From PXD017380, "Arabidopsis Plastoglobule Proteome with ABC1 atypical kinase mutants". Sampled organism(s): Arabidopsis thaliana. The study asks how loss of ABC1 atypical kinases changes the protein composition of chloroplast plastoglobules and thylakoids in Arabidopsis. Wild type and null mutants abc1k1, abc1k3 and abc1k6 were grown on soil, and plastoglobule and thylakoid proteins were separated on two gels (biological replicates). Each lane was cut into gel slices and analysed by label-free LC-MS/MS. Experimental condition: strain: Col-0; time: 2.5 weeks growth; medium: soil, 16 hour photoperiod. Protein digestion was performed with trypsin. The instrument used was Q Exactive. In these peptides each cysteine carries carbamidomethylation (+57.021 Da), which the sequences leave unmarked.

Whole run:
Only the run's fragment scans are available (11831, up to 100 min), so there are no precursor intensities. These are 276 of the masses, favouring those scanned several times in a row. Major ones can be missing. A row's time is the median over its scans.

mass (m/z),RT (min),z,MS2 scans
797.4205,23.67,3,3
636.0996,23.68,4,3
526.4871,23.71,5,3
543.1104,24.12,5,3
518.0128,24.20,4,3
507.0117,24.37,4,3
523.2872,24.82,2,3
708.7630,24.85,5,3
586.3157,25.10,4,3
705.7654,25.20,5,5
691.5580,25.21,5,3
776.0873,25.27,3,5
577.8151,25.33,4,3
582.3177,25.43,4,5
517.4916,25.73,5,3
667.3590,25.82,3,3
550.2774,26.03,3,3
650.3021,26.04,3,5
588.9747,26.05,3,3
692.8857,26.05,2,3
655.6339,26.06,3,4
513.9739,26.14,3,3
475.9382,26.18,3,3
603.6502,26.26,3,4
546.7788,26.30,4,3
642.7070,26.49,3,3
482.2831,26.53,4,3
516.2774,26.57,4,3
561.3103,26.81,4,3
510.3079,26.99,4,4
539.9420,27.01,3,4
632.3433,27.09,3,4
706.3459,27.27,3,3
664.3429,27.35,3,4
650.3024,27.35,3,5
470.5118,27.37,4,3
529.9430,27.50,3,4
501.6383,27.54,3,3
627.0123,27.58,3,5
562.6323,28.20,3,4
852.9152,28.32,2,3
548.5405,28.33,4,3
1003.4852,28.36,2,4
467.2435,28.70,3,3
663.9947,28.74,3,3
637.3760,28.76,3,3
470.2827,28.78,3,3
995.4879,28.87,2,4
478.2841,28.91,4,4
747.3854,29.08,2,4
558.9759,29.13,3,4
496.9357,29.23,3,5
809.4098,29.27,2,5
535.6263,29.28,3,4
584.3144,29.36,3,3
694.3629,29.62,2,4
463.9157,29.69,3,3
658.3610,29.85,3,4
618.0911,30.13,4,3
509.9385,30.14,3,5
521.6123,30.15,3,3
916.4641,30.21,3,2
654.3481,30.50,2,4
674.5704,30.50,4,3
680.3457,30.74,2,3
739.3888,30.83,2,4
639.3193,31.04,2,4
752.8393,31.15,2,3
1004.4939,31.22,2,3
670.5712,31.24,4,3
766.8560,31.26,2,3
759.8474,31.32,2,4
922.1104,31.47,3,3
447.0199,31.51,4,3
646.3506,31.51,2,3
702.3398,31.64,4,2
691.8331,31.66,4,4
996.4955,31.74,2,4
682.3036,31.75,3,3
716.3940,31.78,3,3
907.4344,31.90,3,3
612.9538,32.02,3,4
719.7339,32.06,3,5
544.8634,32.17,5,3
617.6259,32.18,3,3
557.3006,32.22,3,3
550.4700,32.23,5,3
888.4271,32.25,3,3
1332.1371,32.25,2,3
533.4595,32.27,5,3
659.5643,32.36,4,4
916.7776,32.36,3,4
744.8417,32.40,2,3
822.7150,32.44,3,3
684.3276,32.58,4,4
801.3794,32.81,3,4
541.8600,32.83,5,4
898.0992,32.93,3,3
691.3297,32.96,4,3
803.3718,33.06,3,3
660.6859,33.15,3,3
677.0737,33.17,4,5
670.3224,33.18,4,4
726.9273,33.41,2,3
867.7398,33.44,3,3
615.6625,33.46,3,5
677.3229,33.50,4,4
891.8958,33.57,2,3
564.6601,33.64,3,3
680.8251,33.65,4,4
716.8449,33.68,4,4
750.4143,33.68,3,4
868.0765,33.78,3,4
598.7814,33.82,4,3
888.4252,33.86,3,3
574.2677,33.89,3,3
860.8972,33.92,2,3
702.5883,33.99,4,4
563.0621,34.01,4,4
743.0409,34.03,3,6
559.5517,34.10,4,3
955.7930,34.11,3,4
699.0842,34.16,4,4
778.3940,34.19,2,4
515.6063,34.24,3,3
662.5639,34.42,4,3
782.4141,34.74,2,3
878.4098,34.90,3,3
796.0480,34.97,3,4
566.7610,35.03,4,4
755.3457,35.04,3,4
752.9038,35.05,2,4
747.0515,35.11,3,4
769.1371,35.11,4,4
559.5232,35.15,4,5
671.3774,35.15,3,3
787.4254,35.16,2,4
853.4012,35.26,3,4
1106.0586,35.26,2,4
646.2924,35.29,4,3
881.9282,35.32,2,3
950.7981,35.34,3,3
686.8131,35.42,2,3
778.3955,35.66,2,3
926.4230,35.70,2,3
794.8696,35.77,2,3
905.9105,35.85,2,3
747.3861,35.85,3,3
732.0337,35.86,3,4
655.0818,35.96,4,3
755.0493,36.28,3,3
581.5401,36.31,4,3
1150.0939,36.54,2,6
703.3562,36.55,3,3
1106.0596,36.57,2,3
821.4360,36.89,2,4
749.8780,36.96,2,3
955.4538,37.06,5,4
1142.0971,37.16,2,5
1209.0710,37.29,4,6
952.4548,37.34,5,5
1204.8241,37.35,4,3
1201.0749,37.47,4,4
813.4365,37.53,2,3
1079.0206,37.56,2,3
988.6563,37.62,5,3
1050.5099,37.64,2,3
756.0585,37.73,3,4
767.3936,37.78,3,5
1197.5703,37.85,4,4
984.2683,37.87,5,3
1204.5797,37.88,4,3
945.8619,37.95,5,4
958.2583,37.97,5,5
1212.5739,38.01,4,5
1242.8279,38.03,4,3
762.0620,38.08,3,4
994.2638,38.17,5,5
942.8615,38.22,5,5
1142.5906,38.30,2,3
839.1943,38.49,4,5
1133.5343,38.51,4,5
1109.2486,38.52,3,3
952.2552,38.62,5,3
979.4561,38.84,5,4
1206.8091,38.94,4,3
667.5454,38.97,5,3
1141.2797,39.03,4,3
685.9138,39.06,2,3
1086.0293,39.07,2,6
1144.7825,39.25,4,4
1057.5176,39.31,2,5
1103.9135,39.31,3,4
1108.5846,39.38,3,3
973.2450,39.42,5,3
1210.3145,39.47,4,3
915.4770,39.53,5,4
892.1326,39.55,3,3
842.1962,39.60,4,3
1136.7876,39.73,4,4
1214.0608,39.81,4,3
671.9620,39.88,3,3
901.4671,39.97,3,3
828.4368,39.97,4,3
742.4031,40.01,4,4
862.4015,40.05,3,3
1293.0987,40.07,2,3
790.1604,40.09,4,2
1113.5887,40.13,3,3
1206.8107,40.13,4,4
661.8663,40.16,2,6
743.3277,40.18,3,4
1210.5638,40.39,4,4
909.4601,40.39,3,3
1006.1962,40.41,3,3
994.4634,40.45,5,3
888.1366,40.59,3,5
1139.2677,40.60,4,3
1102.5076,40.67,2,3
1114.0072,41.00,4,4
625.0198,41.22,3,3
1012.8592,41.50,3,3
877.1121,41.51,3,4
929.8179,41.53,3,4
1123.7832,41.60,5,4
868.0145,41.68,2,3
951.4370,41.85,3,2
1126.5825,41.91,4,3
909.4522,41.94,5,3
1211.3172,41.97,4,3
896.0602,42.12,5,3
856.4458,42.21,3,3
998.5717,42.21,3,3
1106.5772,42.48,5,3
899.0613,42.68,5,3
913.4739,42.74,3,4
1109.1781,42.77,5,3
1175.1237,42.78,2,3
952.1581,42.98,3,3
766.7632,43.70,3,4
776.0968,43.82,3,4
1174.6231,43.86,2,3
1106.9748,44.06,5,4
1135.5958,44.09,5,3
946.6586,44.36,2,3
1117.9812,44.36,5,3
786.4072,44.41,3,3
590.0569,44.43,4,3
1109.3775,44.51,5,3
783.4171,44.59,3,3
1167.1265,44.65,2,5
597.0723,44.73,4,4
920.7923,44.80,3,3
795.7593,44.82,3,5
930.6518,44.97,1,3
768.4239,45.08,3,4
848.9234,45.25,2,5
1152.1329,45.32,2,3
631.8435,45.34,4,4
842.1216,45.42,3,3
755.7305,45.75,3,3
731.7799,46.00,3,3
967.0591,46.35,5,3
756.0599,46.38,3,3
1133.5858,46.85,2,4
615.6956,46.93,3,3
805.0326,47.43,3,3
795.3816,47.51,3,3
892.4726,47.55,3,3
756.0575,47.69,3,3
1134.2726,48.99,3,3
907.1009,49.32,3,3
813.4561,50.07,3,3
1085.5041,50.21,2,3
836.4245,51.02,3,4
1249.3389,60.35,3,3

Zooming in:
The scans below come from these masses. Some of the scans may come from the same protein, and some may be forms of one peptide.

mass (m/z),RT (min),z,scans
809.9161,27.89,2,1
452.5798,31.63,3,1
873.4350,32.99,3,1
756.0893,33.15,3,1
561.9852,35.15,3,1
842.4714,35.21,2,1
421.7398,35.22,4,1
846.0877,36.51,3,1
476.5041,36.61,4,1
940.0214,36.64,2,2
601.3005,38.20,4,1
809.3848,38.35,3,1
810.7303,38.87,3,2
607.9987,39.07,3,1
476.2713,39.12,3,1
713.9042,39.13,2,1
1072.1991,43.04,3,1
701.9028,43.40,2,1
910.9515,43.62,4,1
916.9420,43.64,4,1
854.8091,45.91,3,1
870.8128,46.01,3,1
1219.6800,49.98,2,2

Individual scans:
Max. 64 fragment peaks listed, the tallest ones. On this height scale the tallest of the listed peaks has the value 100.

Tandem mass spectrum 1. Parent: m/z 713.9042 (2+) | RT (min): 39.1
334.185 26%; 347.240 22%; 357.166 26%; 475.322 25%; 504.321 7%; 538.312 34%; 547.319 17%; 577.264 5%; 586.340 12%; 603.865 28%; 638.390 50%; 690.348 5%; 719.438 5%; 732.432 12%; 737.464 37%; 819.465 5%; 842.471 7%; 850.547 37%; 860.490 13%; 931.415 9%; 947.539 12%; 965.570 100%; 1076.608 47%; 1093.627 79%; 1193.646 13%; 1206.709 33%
Rank 1: GYLQDLVYKLSK
Chance of being right: 0.99
Source protein: Thylakoid lumenal 16.5 kDa protein, chloroplastic (At4g02530, O22773)
Interpreted peaks:
965.57 y8
1093.63 y9
638.39 y5
1076.61 y9-NH3
850.55 y7
737.46 y6
538.31 y9-H2O++
1206.71 y10
603.87 y10++
475.32 y4
547.32 y9++
1193.65 b10
504.32 int LVYK
690.35 b6
577.26 b5
719.44 y6-H2O

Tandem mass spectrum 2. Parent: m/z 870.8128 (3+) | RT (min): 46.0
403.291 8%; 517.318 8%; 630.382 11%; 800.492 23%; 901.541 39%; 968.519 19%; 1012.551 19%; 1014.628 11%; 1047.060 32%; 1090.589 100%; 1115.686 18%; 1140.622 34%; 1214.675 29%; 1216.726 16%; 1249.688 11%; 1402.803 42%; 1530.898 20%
Rank 1: LAFVSSAGAFEKWTTLTGLLEQLK
Chance of being right: 0.90
Source protein: Thylakoid lumenal 16.5 kDa protein, chloroplastic (At4g02530, O22773)
Interpreted peaks:
1090.59 y20++
1402.80 y12
901.54 y8
800.49 y7
1530.90 y13
1115.69 y10
1216.73 y11
630.38 y5
1014.63 y9

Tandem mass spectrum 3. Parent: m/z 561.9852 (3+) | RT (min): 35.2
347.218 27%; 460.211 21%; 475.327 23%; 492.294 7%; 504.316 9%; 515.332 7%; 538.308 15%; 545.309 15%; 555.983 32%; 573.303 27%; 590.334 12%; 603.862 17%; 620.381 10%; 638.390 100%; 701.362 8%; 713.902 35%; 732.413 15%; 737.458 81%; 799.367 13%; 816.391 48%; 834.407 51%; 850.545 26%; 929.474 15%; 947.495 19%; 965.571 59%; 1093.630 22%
Compared with scan 1, the neutral mass is about 257.14 Da heavier. Recurring here: scan 1's y4, y5, y6, y7, y8, y9 and y10++. Shifted by that mass: scan 1's b5 to 834.41 (b7 here), b6 to 947.50 (b8 here).
Rank 1: EKGYLQDLVYKLSK
Chance of being right: 0.99
Source protein: Thylakoid lumenal 16.5 kDa protein, chloroplastic (At4g02530, O22773)
Interpreted peaks:
638.39 y5
737.46 y6
965.57 y8
834.41 b7
816.39 b7-H2O
713.90 y12++
555.98 precursor-H2O+++
573.30 b5-H2O
850.55 y7
475.33 y4
1093.63 y9
947.50 b8
603.86 y10++
929.47 b8-H2O
620.38 y5-H2O
701.36 b6-H2O

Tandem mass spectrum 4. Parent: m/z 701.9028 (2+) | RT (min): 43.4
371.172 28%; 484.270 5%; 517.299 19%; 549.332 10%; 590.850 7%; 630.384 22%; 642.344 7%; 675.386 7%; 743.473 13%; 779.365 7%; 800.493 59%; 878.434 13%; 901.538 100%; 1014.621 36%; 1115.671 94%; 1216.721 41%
Against scan 2, the neutral mass is about 1207.63 Da lighter. The peaks in common include that scan's y5, y7, y8, y9, y10 and y11.
Rank 1: WTTLTGLLEQLK
Chance of being right: 0.99
Source protein: Thylakoid lumenal 16.5 kDa protein, chloroplastic (At4g02530, O22773)
Interpreted peaks:
901.54 y8
1115.67 y10
800.49 y7
1216.72 y11
1014.62 y9
371.17 b3-H2O
630.38 y5
517.30 y4
743.47 y6
549.33 y10-H2O++

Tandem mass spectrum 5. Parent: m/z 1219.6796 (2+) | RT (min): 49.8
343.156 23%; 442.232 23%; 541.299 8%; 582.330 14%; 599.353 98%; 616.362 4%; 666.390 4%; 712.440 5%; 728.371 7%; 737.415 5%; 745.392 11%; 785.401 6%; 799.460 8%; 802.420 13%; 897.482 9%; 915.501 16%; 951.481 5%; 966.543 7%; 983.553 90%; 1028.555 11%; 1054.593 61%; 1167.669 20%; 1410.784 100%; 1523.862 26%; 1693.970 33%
Rank 1: DLNVVGFGLIGWLAPSSIPAINGK
Chance of being right: 0.99
Source protein: Photosystem I subunit O (PSAO, Q949Q5)
Interpreted peaks:
1410.78 y14
599.35 y6
983.55 y10
1054.59 y11
1693.97 y17
1523.86 y15
343.16 b3
442.23 b4
1167.67 y12
915.50 b9
582.33 y6-NH3
802.42 b8
745.39 b7
897.48 b9-H2O
799.46 y8
541.30 b5
728.37 b7-NH3
966.54 y10-NH3
712.44 y7

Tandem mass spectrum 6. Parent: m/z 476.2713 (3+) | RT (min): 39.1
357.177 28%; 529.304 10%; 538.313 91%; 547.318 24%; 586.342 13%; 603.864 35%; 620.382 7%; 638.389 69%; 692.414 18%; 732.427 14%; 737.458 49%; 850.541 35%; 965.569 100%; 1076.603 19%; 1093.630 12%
Same neutral mass as scan 1, at another charge and at about the same time. Shared peaks include scan 1's y5, y6, y7, y8, y9, y9++ and y10++.
Rank 1: GYLQDLVYKLSK
Chance of being right: 0.99
Source protein: Thylakoid lumenal 16.5 kDa protein, chloroplastic (At4g02530, O22773)
Interpreted peaks:
965.57 y8
538.31 y9-H2O++
638.39 y5
737.46 y6
850.54 y7
603.86 y10++
357.18 int LQD
547.32 y9++
1076.60 y9-NH3
1093.63 y9
620.38 y5-H2O

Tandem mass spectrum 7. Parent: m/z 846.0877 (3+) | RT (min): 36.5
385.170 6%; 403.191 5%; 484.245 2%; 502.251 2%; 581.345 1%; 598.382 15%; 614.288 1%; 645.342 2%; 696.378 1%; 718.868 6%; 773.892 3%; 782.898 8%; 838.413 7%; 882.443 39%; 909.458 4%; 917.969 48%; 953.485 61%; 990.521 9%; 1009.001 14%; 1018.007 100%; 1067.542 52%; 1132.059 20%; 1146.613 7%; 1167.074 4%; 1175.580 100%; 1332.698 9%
Rank 1: SVSEVEAAAQQFNGYELDGRPLR
Chance of being right: 0.99
Source protein: RNA-binding protein CP29B, chloroplastic (CP29B, Q9ZUU4)
Interpreted peaks:
1175.58 y21++
1018.01 y18++
953.49 y17++
1067.54 y19++
917.97 y16++
882.44 y15++
1132.06 y20++
598.38 y5
1009.00 y18-H2O++
782.90 y13++
838.41 y14-NH3++
385.17 b4-H2O
718.87 y12++
1167.07 y21-NH3++
909.46 y16-NH3++
773.89 y13-H2O++
645.34 y11++
502.25 b5
484.25 b5-H2O
581.35 y5-NH3
696.38 y6-NH3

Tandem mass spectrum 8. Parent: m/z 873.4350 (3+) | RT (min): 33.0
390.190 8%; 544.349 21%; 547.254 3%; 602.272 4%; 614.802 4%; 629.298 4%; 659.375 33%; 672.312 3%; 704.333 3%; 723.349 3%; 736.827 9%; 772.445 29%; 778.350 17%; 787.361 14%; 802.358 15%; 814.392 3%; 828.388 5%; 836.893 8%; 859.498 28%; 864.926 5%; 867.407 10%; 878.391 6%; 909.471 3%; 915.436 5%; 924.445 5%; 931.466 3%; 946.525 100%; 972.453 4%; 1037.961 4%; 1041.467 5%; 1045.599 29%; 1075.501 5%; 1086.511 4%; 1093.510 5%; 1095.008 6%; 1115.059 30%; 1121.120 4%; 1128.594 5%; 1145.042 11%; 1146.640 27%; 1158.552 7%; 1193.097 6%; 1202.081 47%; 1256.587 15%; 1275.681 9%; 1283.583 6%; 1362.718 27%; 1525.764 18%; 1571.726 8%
Rank 1: SKSSPDAEKYYSETVSSLN(+0.98)NVLAK
Chance of being right: 0.90
Alternative assignments: SKSSPDAEKYYSETVSSLNN(+0.98)VLAK 0.10
The site of the modification is ambiguous.
Source protein: Oxygen-evolving enhancer protein 3-2, chloroplastic (PSBQ2, Q41932)
Interpreted peaks, taking the likeliest candidate:
946.53 y9
1202.08 y22++
659.38 y6
1115.06 y20++
1045.60 y10
772.45 y7
859.50 y8
1146.64 y11
1362.72 y13
544.35 y5
1525.76 y14
778.35 b14-H2O++
802.36 b8
1256.59 b11
787.36 b14++
736.83 b13++
1275.68 y12
836.89 b15++
1158.55 y21++
1095.01 b20++
1193.10 y22-H2O++
828.39 b15-NH3++
1075.50 b10-H2O
1093.51 b10
1037.96 b19++
602.27 b6
547.25 b10++
672.31 b12++

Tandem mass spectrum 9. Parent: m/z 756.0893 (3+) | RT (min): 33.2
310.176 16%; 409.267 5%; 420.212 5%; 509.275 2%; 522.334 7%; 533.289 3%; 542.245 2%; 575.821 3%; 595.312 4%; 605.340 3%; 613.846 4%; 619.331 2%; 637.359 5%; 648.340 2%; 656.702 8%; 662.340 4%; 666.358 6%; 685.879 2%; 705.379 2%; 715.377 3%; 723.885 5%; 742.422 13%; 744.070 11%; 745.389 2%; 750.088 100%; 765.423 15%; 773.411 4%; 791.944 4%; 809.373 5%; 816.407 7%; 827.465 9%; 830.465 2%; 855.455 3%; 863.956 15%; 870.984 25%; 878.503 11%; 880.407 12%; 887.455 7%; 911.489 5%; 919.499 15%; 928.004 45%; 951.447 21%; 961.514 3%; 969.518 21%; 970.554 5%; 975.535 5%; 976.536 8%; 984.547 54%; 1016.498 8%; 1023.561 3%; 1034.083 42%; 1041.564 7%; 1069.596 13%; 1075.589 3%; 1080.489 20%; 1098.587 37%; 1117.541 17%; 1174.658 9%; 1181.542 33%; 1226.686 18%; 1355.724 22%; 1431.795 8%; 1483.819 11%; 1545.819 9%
Rank 1: QAVLNSAVKEKGYLQDLVYK
Chance of being right: 0.99
Source protein: Thylakoid lumenal 16.5 kDa protein, chloroplastic (At4g02530, O22773)
Interpreted peaks:
750.09 precursor-H2O+++
984.55 y17++
928.00 y16++
1034.08 y18++
1098.59 y9
870.98 y15++
1355.72 y11
1226.69 y10
310.18 y2
919.50 y16-NH3++
863.96 b16-H2O++
765.42 y6
742.42 y12++
1069.60 y19++
1483.82 y12
878.50 y7
827.47 y14++
656.70 y17+++
1041.56 y8
522.33 y4
666.36 b7-H2O
637.36 y5
975.54 y17-H2O++
613.85 y10++
791.94 y13++
1023.56 b10-NH3
605.34 y10-NH3++
685.88 b13-H2O++
509.28 b5-NH3

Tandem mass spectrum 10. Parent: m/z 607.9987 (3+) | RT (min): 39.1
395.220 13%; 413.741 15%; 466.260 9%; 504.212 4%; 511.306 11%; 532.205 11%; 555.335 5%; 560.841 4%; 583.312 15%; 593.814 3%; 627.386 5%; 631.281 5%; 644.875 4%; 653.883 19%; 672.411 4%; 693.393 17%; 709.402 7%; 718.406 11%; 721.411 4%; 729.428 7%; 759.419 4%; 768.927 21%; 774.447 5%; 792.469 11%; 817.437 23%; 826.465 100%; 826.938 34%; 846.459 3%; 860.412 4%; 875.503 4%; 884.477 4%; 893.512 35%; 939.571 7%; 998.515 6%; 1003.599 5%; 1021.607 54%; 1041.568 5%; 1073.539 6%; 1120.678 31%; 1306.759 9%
Rank 1: GIDTEWVKTVNLAFTK
Chance of being right: 0.99
Source protein: Thylakoid lumenal 16.5 kDa protein, chloroplastic (At4g02530, O22773)
Interpreted peaks:
1021.61 y9
893.51 y8
1120.68 y10
817.44 y14-H2O++
768.93 y13++
653.88 y11++
693.39 y6
718.41 y12++
792.47 y7
511.31 y9++
532.21 int DTEW
1306.76 y11
709.40 y12-H2O++
1003.60 y9-H2O
774.45 y7-H2O
560.84 y10++
875.50 y8-H2O
644.88 y11-H2O++

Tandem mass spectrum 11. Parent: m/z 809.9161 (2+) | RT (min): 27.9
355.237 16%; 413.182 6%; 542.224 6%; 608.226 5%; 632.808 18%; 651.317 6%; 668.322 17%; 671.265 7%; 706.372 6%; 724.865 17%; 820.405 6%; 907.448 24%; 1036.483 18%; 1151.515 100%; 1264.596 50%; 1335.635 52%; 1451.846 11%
Rank 1: GILAIDESNATCGK(+14.02)R
Chance of being right: 0.80
Alternative assignments: GILAIDESNATCGKR(+14.02) 0.05
The site of the modification is ambiguous.
Source protein: Fructose-bisphosphate aldolase 3, chloroplastic (FBA3, Q9ZU52)
Interpreted peaks, taking the likeliest candidate:
1151.52 y10
1335.64 y12
1264.60 y11
907.45 y8
632.81 y11++
1036.48 y9
724.87 y13++
668.32 y12++
355.24 b4
820.41 y7
706.37 y6

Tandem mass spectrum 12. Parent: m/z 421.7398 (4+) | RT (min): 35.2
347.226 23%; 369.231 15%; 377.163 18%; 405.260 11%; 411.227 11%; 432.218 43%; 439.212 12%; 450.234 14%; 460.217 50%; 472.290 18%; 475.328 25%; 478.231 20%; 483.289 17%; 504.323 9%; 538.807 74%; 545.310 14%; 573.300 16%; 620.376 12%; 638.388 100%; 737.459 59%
Same neutral mass as scan 3, at another charge and at about the same time. The peaks in common include that scan's y4, y5 and y6.
Rank 1: EKGYLQDLVYKLSK
Chance of being right: 0.90
Source protein: Thylakoid lumenal 16.5 kDa protein, chloroplastic (At4g02530, O22773)
Interpreted peaks:
638.39 y5
538.81 y9-NH3++
737.46 y6
460.22 b4-H2O
475.33 y4
347.23 y3
478.23 b4
483.29 y8++
573.30 b5-H2O
369.23 y6++
450.23 a4
620.38 y5-H2O
504.32 int LVYK

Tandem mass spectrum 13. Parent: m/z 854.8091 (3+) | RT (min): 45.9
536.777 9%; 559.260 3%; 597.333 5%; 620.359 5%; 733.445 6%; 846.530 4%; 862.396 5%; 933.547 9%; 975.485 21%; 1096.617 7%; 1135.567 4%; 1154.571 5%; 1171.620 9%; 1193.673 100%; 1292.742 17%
Rank 1: AKDM(+15.99)TALDIPVVVPYSILFNLAR
Chance of being right: 0.99
Source protein: Probable desiccation-related protein LEA14 (LEA14, O03983)
Interpreted peaks:
1193.67 y10
975.49 b9
1292.74 y11
536.78 b10++
933.55 y8
1171.62 b11
1096.62 y9
733.45 y6
1154.57 b11-NH3
597.33 y10++
862.40 b8
620.36 y5
846.53 y7

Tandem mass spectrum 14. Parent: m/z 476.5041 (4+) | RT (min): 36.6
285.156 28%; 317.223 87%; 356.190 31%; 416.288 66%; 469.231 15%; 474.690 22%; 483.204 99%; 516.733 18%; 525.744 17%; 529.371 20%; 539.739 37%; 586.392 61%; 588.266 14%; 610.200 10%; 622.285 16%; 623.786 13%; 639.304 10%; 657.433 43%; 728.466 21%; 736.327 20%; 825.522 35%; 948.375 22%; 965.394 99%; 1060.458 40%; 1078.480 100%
Rank 1: VGQAIENNDLPAAGLVLGK with an aluminium ion in place of three protons (+23.958 Da) (unlocalised)
Chance of being right: 0.90
Source protein: Thylakoid lumenal 16.5 kDa protein, chloroplastic (At4g02530, O22773)
Interpreted peaks:
1078.48 b10
965.39 b9
317.22 y3
416.29 y4
586.39 y6
657.43 y7
1060.46 b10-H2O
825.52 y9
356.19 b4
285.16 b3
948.38 b9-NH3
728.47 y8
736.33 b7
529.37 y5
622.29 b6

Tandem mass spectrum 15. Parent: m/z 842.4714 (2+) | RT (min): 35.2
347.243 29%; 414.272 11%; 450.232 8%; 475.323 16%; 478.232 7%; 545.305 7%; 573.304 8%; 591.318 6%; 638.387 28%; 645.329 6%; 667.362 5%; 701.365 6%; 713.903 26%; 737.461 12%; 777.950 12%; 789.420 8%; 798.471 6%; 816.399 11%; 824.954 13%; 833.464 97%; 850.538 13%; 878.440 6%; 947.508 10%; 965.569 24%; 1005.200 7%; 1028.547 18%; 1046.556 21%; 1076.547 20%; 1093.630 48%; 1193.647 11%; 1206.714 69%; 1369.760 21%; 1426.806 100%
Same neutral mass as scan 12, in a different charge state and at about the same time. Recurring here: that scan's b4, y4, y5 and y6.
Rank 1: EKGYLQDLVYKLSK
Chance of being right: 0.99
Source protein: Thylakoid lumenal 16.5 kDa protein, chloroplastic (At4g02530, O22773)
Interpreted peaks:
1426.81 y12
833.46 precursor-H2O++
1206.71 y10
1093.63 y9
638.39 y5
713.90 y12++
965.57 y8
1369.76 y11
1046.56 b9
1028.55 b9-H2O
475.32 y4
850.54 y7
777.95 y13++
737.46 y6
816.40 b7-H2O
573.30 b5-H2O
478.23 b4
701.37 b6-H2O
591.32 b5

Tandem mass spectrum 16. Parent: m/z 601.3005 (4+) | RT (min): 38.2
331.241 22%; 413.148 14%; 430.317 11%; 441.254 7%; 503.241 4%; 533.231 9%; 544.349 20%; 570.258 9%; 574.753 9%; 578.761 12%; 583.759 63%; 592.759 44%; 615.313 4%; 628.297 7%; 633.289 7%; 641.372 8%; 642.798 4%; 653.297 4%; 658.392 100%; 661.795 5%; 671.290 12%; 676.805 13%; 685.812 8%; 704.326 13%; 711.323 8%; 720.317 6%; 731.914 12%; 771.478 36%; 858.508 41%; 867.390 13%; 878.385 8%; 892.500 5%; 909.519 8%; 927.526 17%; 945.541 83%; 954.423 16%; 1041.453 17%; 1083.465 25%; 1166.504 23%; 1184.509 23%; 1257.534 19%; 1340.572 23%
Rank 1: SSPDAEKYYSETVSSLNNVLAK
Chance of being right: 0.90
Source protein: Oxygen-evolving enhancer protein 3-2, chloroplastic (PSBQ2, Q41932)
Interpreted peaks:
658.39 y6
945.54 y9
858.51 y8
771.48 y7
1340.57 b12-H2O
544.35 y5
1257.53 b11
927.53 y9-H2O
1041.45 b9
704.33 int PDAEKY
641.37 y6-NH3
878.39 b8
720.32 b13-H2O++

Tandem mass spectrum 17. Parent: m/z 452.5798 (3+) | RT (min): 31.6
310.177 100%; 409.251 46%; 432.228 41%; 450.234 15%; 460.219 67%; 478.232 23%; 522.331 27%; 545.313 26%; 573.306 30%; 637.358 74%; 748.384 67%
Relative to scan 15, this peptide measures about 328.21 Da lighter. The peaks in common include scan 15's b4. Shifted by that mass: scan 15's y5 to 310.18 (y2 here), y7 to 522.33 (y4 here), y8 to 637.36 (y5 here).
Rank 1: EKGYLQDLVYK
Chance of being right: 0.99
Source protein: Thylakoid lumenal 16.5 kDa protein, chloroplastic (At4g02530, O22773)
Interpreted peaks:
310.18 y2
637.36 y5
460.22 b4-H2O
748.38 y6-NH3
573.31 b5-H2O
522.33 y4
478.23 b4
450.23 a4

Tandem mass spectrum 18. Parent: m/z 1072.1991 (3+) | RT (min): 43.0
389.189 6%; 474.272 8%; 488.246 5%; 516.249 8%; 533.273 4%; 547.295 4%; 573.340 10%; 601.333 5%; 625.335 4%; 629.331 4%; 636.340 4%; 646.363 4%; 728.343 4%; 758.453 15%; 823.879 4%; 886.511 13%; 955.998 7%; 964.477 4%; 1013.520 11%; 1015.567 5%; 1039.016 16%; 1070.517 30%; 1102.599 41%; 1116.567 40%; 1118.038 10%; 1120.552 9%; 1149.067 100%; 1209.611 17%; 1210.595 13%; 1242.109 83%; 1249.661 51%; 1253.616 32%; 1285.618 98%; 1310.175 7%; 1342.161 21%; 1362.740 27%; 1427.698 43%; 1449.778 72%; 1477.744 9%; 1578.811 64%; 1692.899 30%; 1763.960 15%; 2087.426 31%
Rank 1: VYVGNLSWGVDDM(+15.99)ALESLFSEQGKVVEAR
Chance of being right: 0.90
Source protein: RNA-binding protein CP29B, chloroplastic (CP29B, Q9ZUU4)
Interpreted peaks:
1449.78 y13
1578.81 y14
1249.66 y11
1102.60 y10
1070.52 y19++
1362.74 y12
758.45 y7
886.51 y8
573.34 y5
516.25 b5-NH3
474.27 y4
1015.57 y9
625.34 y11++
646.36 b6
629.33 b6-NH3
533.27 b5

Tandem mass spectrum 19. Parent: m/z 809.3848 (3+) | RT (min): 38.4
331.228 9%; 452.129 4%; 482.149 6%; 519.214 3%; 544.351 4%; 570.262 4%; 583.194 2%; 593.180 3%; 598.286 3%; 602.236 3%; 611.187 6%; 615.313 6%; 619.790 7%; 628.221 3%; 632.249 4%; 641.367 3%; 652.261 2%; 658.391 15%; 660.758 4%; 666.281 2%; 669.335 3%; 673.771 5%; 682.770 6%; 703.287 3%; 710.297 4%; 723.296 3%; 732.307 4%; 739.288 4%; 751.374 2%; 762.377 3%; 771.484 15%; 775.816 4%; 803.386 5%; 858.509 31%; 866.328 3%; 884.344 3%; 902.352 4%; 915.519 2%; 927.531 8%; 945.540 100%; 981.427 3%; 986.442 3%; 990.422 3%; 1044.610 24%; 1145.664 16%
Relative to scan 16, this peptide measures about 23.96 Da heavier. Recurring here: scan 16's y5, y6, y8 and y9. Moved by the same mass: scan 16's b8 to 902.35.
Rank 1: SSPDAEKYYSETVSSLNNVLAK with an aluminium ion in place of three protons (+23.958 Da); the site is not settled
Chance of being right: 0.90
Source protein: Oxygen-evolving enhancer protein 3-2, chloroplastic (PSBQ2, Q41932)
Interpreted peaks:
945.54 y9
858.51 y8
1044.61 y10
1145.66 y11
658.39 y6
927.53 y9-H2O
682.77 b12-H2O++
482.15 b5
611.19 b6
803.39 precursor-H2O+++
732.31 b13-H2O++
544.35 y5
902.35 b8
632.25 b11-H2O++
739.29 b7
775.82 b14-H2O++
884.34 b8-H2O
641.37 y6-NH3
990.42 b18-NH3++
593.18 b6-H2O
583.19 a6

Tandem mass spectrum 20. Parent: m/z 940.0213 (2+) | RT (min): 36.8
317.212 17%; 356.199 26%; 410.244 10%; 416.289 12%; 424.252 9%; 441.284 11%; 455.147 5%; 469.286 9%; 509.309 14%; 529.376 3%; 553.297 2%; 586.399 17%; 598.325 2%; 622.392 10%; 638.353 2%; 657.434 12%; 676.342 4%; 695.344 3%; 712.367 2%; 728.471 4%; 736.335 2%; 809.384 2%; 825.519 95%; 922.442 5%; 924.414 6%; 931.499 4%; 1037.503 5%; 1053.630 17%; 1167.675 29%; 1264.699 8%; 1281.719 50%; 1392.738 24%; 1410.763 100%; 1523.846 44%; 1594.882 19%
Compared with scan 14, the neutral mass is about 23.96 Da lighter. Shared peaks include scan 14's b4, y4, y5, y6, y7, y8 and y9. Moved by the same mass: scan 14's b6 to 598.33, b7 to 712.37.
Rank 1: VGQAIENNDLPAAGLVLGK
Chance of being right: 0.99
Source protein: Thylakoid lumenal 16.5 kDa protein, chloroplastic (At4g02530, O22773)
Interpreted peaks:
1410.76 y14
825.52 y9
1281.72 y13
1523.85 y15
1167.68 y12
356.20 b4
1392.74 y14-H2O
1594.88 y16
586.40 y6
1053.63 y11
509.31 int PAAGLV
657.43 y7
416.29 y4
441.28 a5
410.24 int PAAGL
469.29 b5
1264.70 y13-NH3
924.41 b9-NH3
1037.50 b10-NH3
931.50 precursor-NH3++
728.47 y8
695.34 b7-NH3
529.38 y5
712.37 b7
809.38 b8-NH3
598.33 b6

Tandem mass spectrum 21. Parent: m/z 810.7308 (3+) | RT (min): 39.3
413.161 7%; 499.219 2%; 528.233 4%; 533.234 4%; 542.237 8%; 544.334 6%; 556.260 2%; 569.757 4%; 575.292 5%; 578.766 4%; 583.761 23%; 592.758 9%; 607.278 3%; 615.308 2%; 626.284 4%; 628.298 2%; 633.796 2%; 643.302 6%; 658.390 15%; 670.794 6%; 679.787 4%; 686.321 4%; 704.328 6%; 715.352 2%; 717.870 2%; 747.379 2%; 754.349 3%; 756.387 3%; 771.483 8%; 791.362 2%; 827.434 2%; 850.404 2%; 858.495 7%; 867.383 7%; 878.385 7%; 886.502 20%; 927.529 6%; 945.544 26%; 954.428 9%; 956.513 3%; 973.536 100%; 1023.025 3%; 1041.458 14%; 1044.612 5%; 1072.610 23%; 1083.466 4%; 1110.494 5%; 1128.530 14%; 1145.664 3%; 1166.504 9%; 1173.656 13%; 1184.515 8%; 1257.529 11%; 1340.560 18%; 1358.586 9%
Rank 1: SSPDAEKYYSETVSS(+27.99)LNNVLAK
Chance of being right: 0.30
Alternative assignments: SSPDAEKYYSETVS(+27.99)SLNNVLAK 0.05
The site of the modification is ambiguous.
Source protein: Oxygen-evolving enhancer protein 3-2, chloroplastic (PSBQ2, Q41932), if the peptide is right
Interpreted peaks, taking the likeliest candidate:
973.54 y9
1072.61 y10
886.50 y8
1340.56 b12-H2O
658.39 y6
1041.46 b9
1173.66 y11
1257.53 b11
1358.59 b12
771.48 y7
878.39 b8
704.33 int PDAEKY
670.79 b12-H2O++
1110.49 b10-H2O
679.79 b12++
956.51 y9-NH3
850.40 a8

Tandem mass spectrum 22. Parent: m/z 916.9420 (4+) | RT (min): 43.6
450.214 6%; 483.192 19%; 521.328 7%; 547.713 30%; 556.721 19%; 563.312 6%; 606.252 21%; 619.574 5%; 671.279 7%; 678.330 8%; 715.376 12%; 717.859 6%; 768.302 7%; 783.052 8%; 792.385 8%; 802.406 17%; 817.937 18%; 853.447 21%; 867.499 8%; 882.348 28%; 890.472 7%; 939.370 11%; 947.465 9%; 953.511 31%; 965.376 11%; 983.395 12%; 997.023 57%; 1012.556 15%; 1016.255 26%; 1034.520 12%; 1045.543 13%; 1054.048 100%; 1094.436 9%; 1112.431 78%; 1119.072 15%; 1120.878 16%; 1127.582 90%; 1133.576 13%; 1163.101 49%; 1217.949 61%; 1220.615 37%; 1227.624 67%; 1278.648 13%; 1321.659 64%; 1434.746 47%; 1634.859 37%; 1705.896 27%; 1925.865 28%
Rank 1: LSTSPEENTEVEAFNSSLASLITSVNKNDIESSK with an aluminium ion in place of three protons (+23.958 Da); the site is not settled
Chance of being right: 0.90
Source protein: Thylakoid lumenal 16.5 kDa protein, chloroplastic (At4g02530, O22773)
Interpreted peaks:
1054.05 y20++
1127.58 y21++
1112.43 b10
1227.62 y23++
1321.66 y12
997.02 y19++
1163.10 y22++
1434.75 y13
1220.62 y11
1634.86 y15
953.51 y18++
882.35 b8
1705.90 y16
853.45 y16++
817.94 y15++
1119.07 y21-NH3++
1045.54 y20-NH3++
1133.58 y10
1034.52 y9
983.40 b9
965.38 b9-H2O
1094.44 b10-H2O
678.33 y6
792.39 y7
768.30 b7
450.21 y4
563.31 y5

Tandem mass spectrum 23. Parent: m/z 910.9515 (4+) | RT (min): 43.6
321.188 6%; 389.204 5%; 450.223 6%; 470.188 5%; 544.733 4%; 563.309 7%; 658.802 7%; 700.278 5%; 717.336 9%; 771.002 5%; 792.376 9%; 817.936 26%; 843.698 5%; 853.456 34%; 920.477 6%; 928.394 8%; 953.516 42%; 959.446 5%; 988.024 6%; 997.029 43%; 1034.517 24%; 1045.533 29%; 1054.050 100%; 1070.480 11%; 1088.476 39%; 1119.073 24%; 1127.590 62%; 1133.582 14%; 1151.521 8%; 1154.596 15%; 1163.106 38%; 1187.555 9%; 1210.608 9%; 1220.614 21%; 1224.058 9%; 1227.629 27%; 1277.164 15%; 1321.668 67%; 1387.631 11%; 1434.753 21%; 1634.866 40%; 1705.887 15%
Compared with scan 22, this peptide measures about 23.96 Da lighter. The peaks in common include scan 22's y16, y16++, y18++, y19++, y20++, y21++, y22++ and y23++. Shifted by that mass: scan 22's b9 to 959.45, b10 to 1088.48.
Rank 1: LSTSPEENTEVEAFNSSLASLITSVNKNDIESSK
Chance of being right: 0.99
Source protein: Thylakoid lumenal 16.5 kDa protein, chloroplastic (At4g02530, O22773)
Interpreted peaks:
1054.05 y20++
1321.67 y12
1127.59 y21++
997.03 y19++
953.52 y18++
1634.87 y15
1088.48 b10
1163.11 y22++
853.46 y16++
1045.53 y20-NH3++
1227.63 y23++
817.94 y15++
1034.52 y9
1119.07 y21-NH3++
1434.75 y13
1220.61 y11
1705.89 y16
1154.60 y22-NH3++
1277.16 y24++
1133.58 y10
1070.48 b10-H2O
1387.63 b13
1187.56 b11
792.38 y7
563.31 y5
988.02 y19-H2O++
450.22 y4
920.48 y8
700.28 int PEENTE
470.19 int PEEN
959.45 b9
389.20 b4

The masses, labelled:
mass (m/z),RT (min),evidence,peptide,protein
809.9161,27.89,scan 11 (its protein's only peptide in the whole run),GILAIDESNATCGK(+14.02)R (site uncertain),FBA3 (rests on one peptide)
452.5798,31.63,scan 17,EKGYLQDLVYK,At4g02530
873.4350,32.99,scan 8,SKSSPDAEKYYSETVSSLN(+0.98)NVLAK (site uncertain),PSBQ2
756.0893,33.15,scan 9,QAVLNSAVKEKGYLQDLVYK,At4g02530
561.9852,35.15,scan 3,EKGYLQDLVYKLSK,At4g02530
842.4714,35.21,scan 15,EKGYLQDLVYKLSK,At4g02530
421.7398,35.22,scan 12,EKGYLQDLVYKLSK,At4g02530
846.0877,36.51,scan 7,SVSEVEAAAQQFNGYELDGRPLR,CP29B
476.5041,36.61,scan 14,"VGQAIENNDLPAAGLVLGK plus an aluminium ion in place of three protons (+23.958 Da), site not determined",At4g02530
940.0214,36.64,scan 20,VGQAIENNDLPAAGLVLGK,At4g02530
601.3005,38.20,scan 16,SSPDAEKYYSETVSSLNNVLAK,PSBQ2
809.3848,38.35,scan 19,SSPDAEKYYSETVSSLNNVLAK with an aluminium ion in place of three protons (+23.958 Da); the site is not settled,PSBQ2
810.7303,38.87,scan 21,SSPDAEKYYSETVSS(+27.99)LNNVLAK (only a guess),"PSBQ2, if the peptide is right"
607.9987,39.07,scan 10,GIDTEWVKTVNLAFTK,At4g02530
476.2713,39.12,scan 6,GYLQDLVYKLSK,At4g02530
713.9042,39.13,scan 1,GYLQDLVYKLSK,At4g02530
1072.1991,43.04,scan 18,VYVGNLSWGVDDM(+15.99)ALESLFSEQGKVVEAR,CP29B
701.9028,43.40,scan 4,WTTLTGLLEQLK,At4g02530
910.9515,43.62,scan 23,LSTSPEENTEVEAFNSSLASLITSVNKNDIESSK,At4g02530
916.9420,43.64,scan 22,"LSTSPEENTEVEAFNSSLASLITSVNKNDIESSK, carrying an aluminium ion in place of three protons (+23.958 Da) at an undetermined site",At4g02530
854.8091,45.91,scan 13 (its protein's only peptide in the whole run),AKDM(+15.99)TALDIPVVVPYSILFNLAR,LEA14 (rests on one peptide)
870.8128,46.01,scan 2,LAFVSSAGAFEKWTTLTGLLEQLK,At4g02530
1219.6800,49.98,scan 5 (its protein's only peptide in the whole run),DLNVVGFGLIGWLAPSSIPAINGK,PSAO (rests on one peptide)

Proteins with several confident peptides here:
- Scans 1, 2, 3, 4, 6, 9, 10, 12, 14, 15, 17, 20, 22 and 23: 9 peptides of Thylakoid lumenal 16.5 kDa protein, chloroplastic (At4g02530, O22773). These scans cover residues 99-214 of its 216 residues.
- Scans 7 and 18: 2 peptides of RNA-binding protein CP29B, chloroplastic (CP29B, Q9ZUU4). These scans cover residues 141-163 and 206-234 of its 289 residues.
- Scans 8, 16 and 19: 2 peptides of Oxygen-evolving enhancer protein 3-2, chloroplastic (PSBQ2, Q41932). These scans cover residues 205-228 of its 230 residues. Scan 21 may belong here too.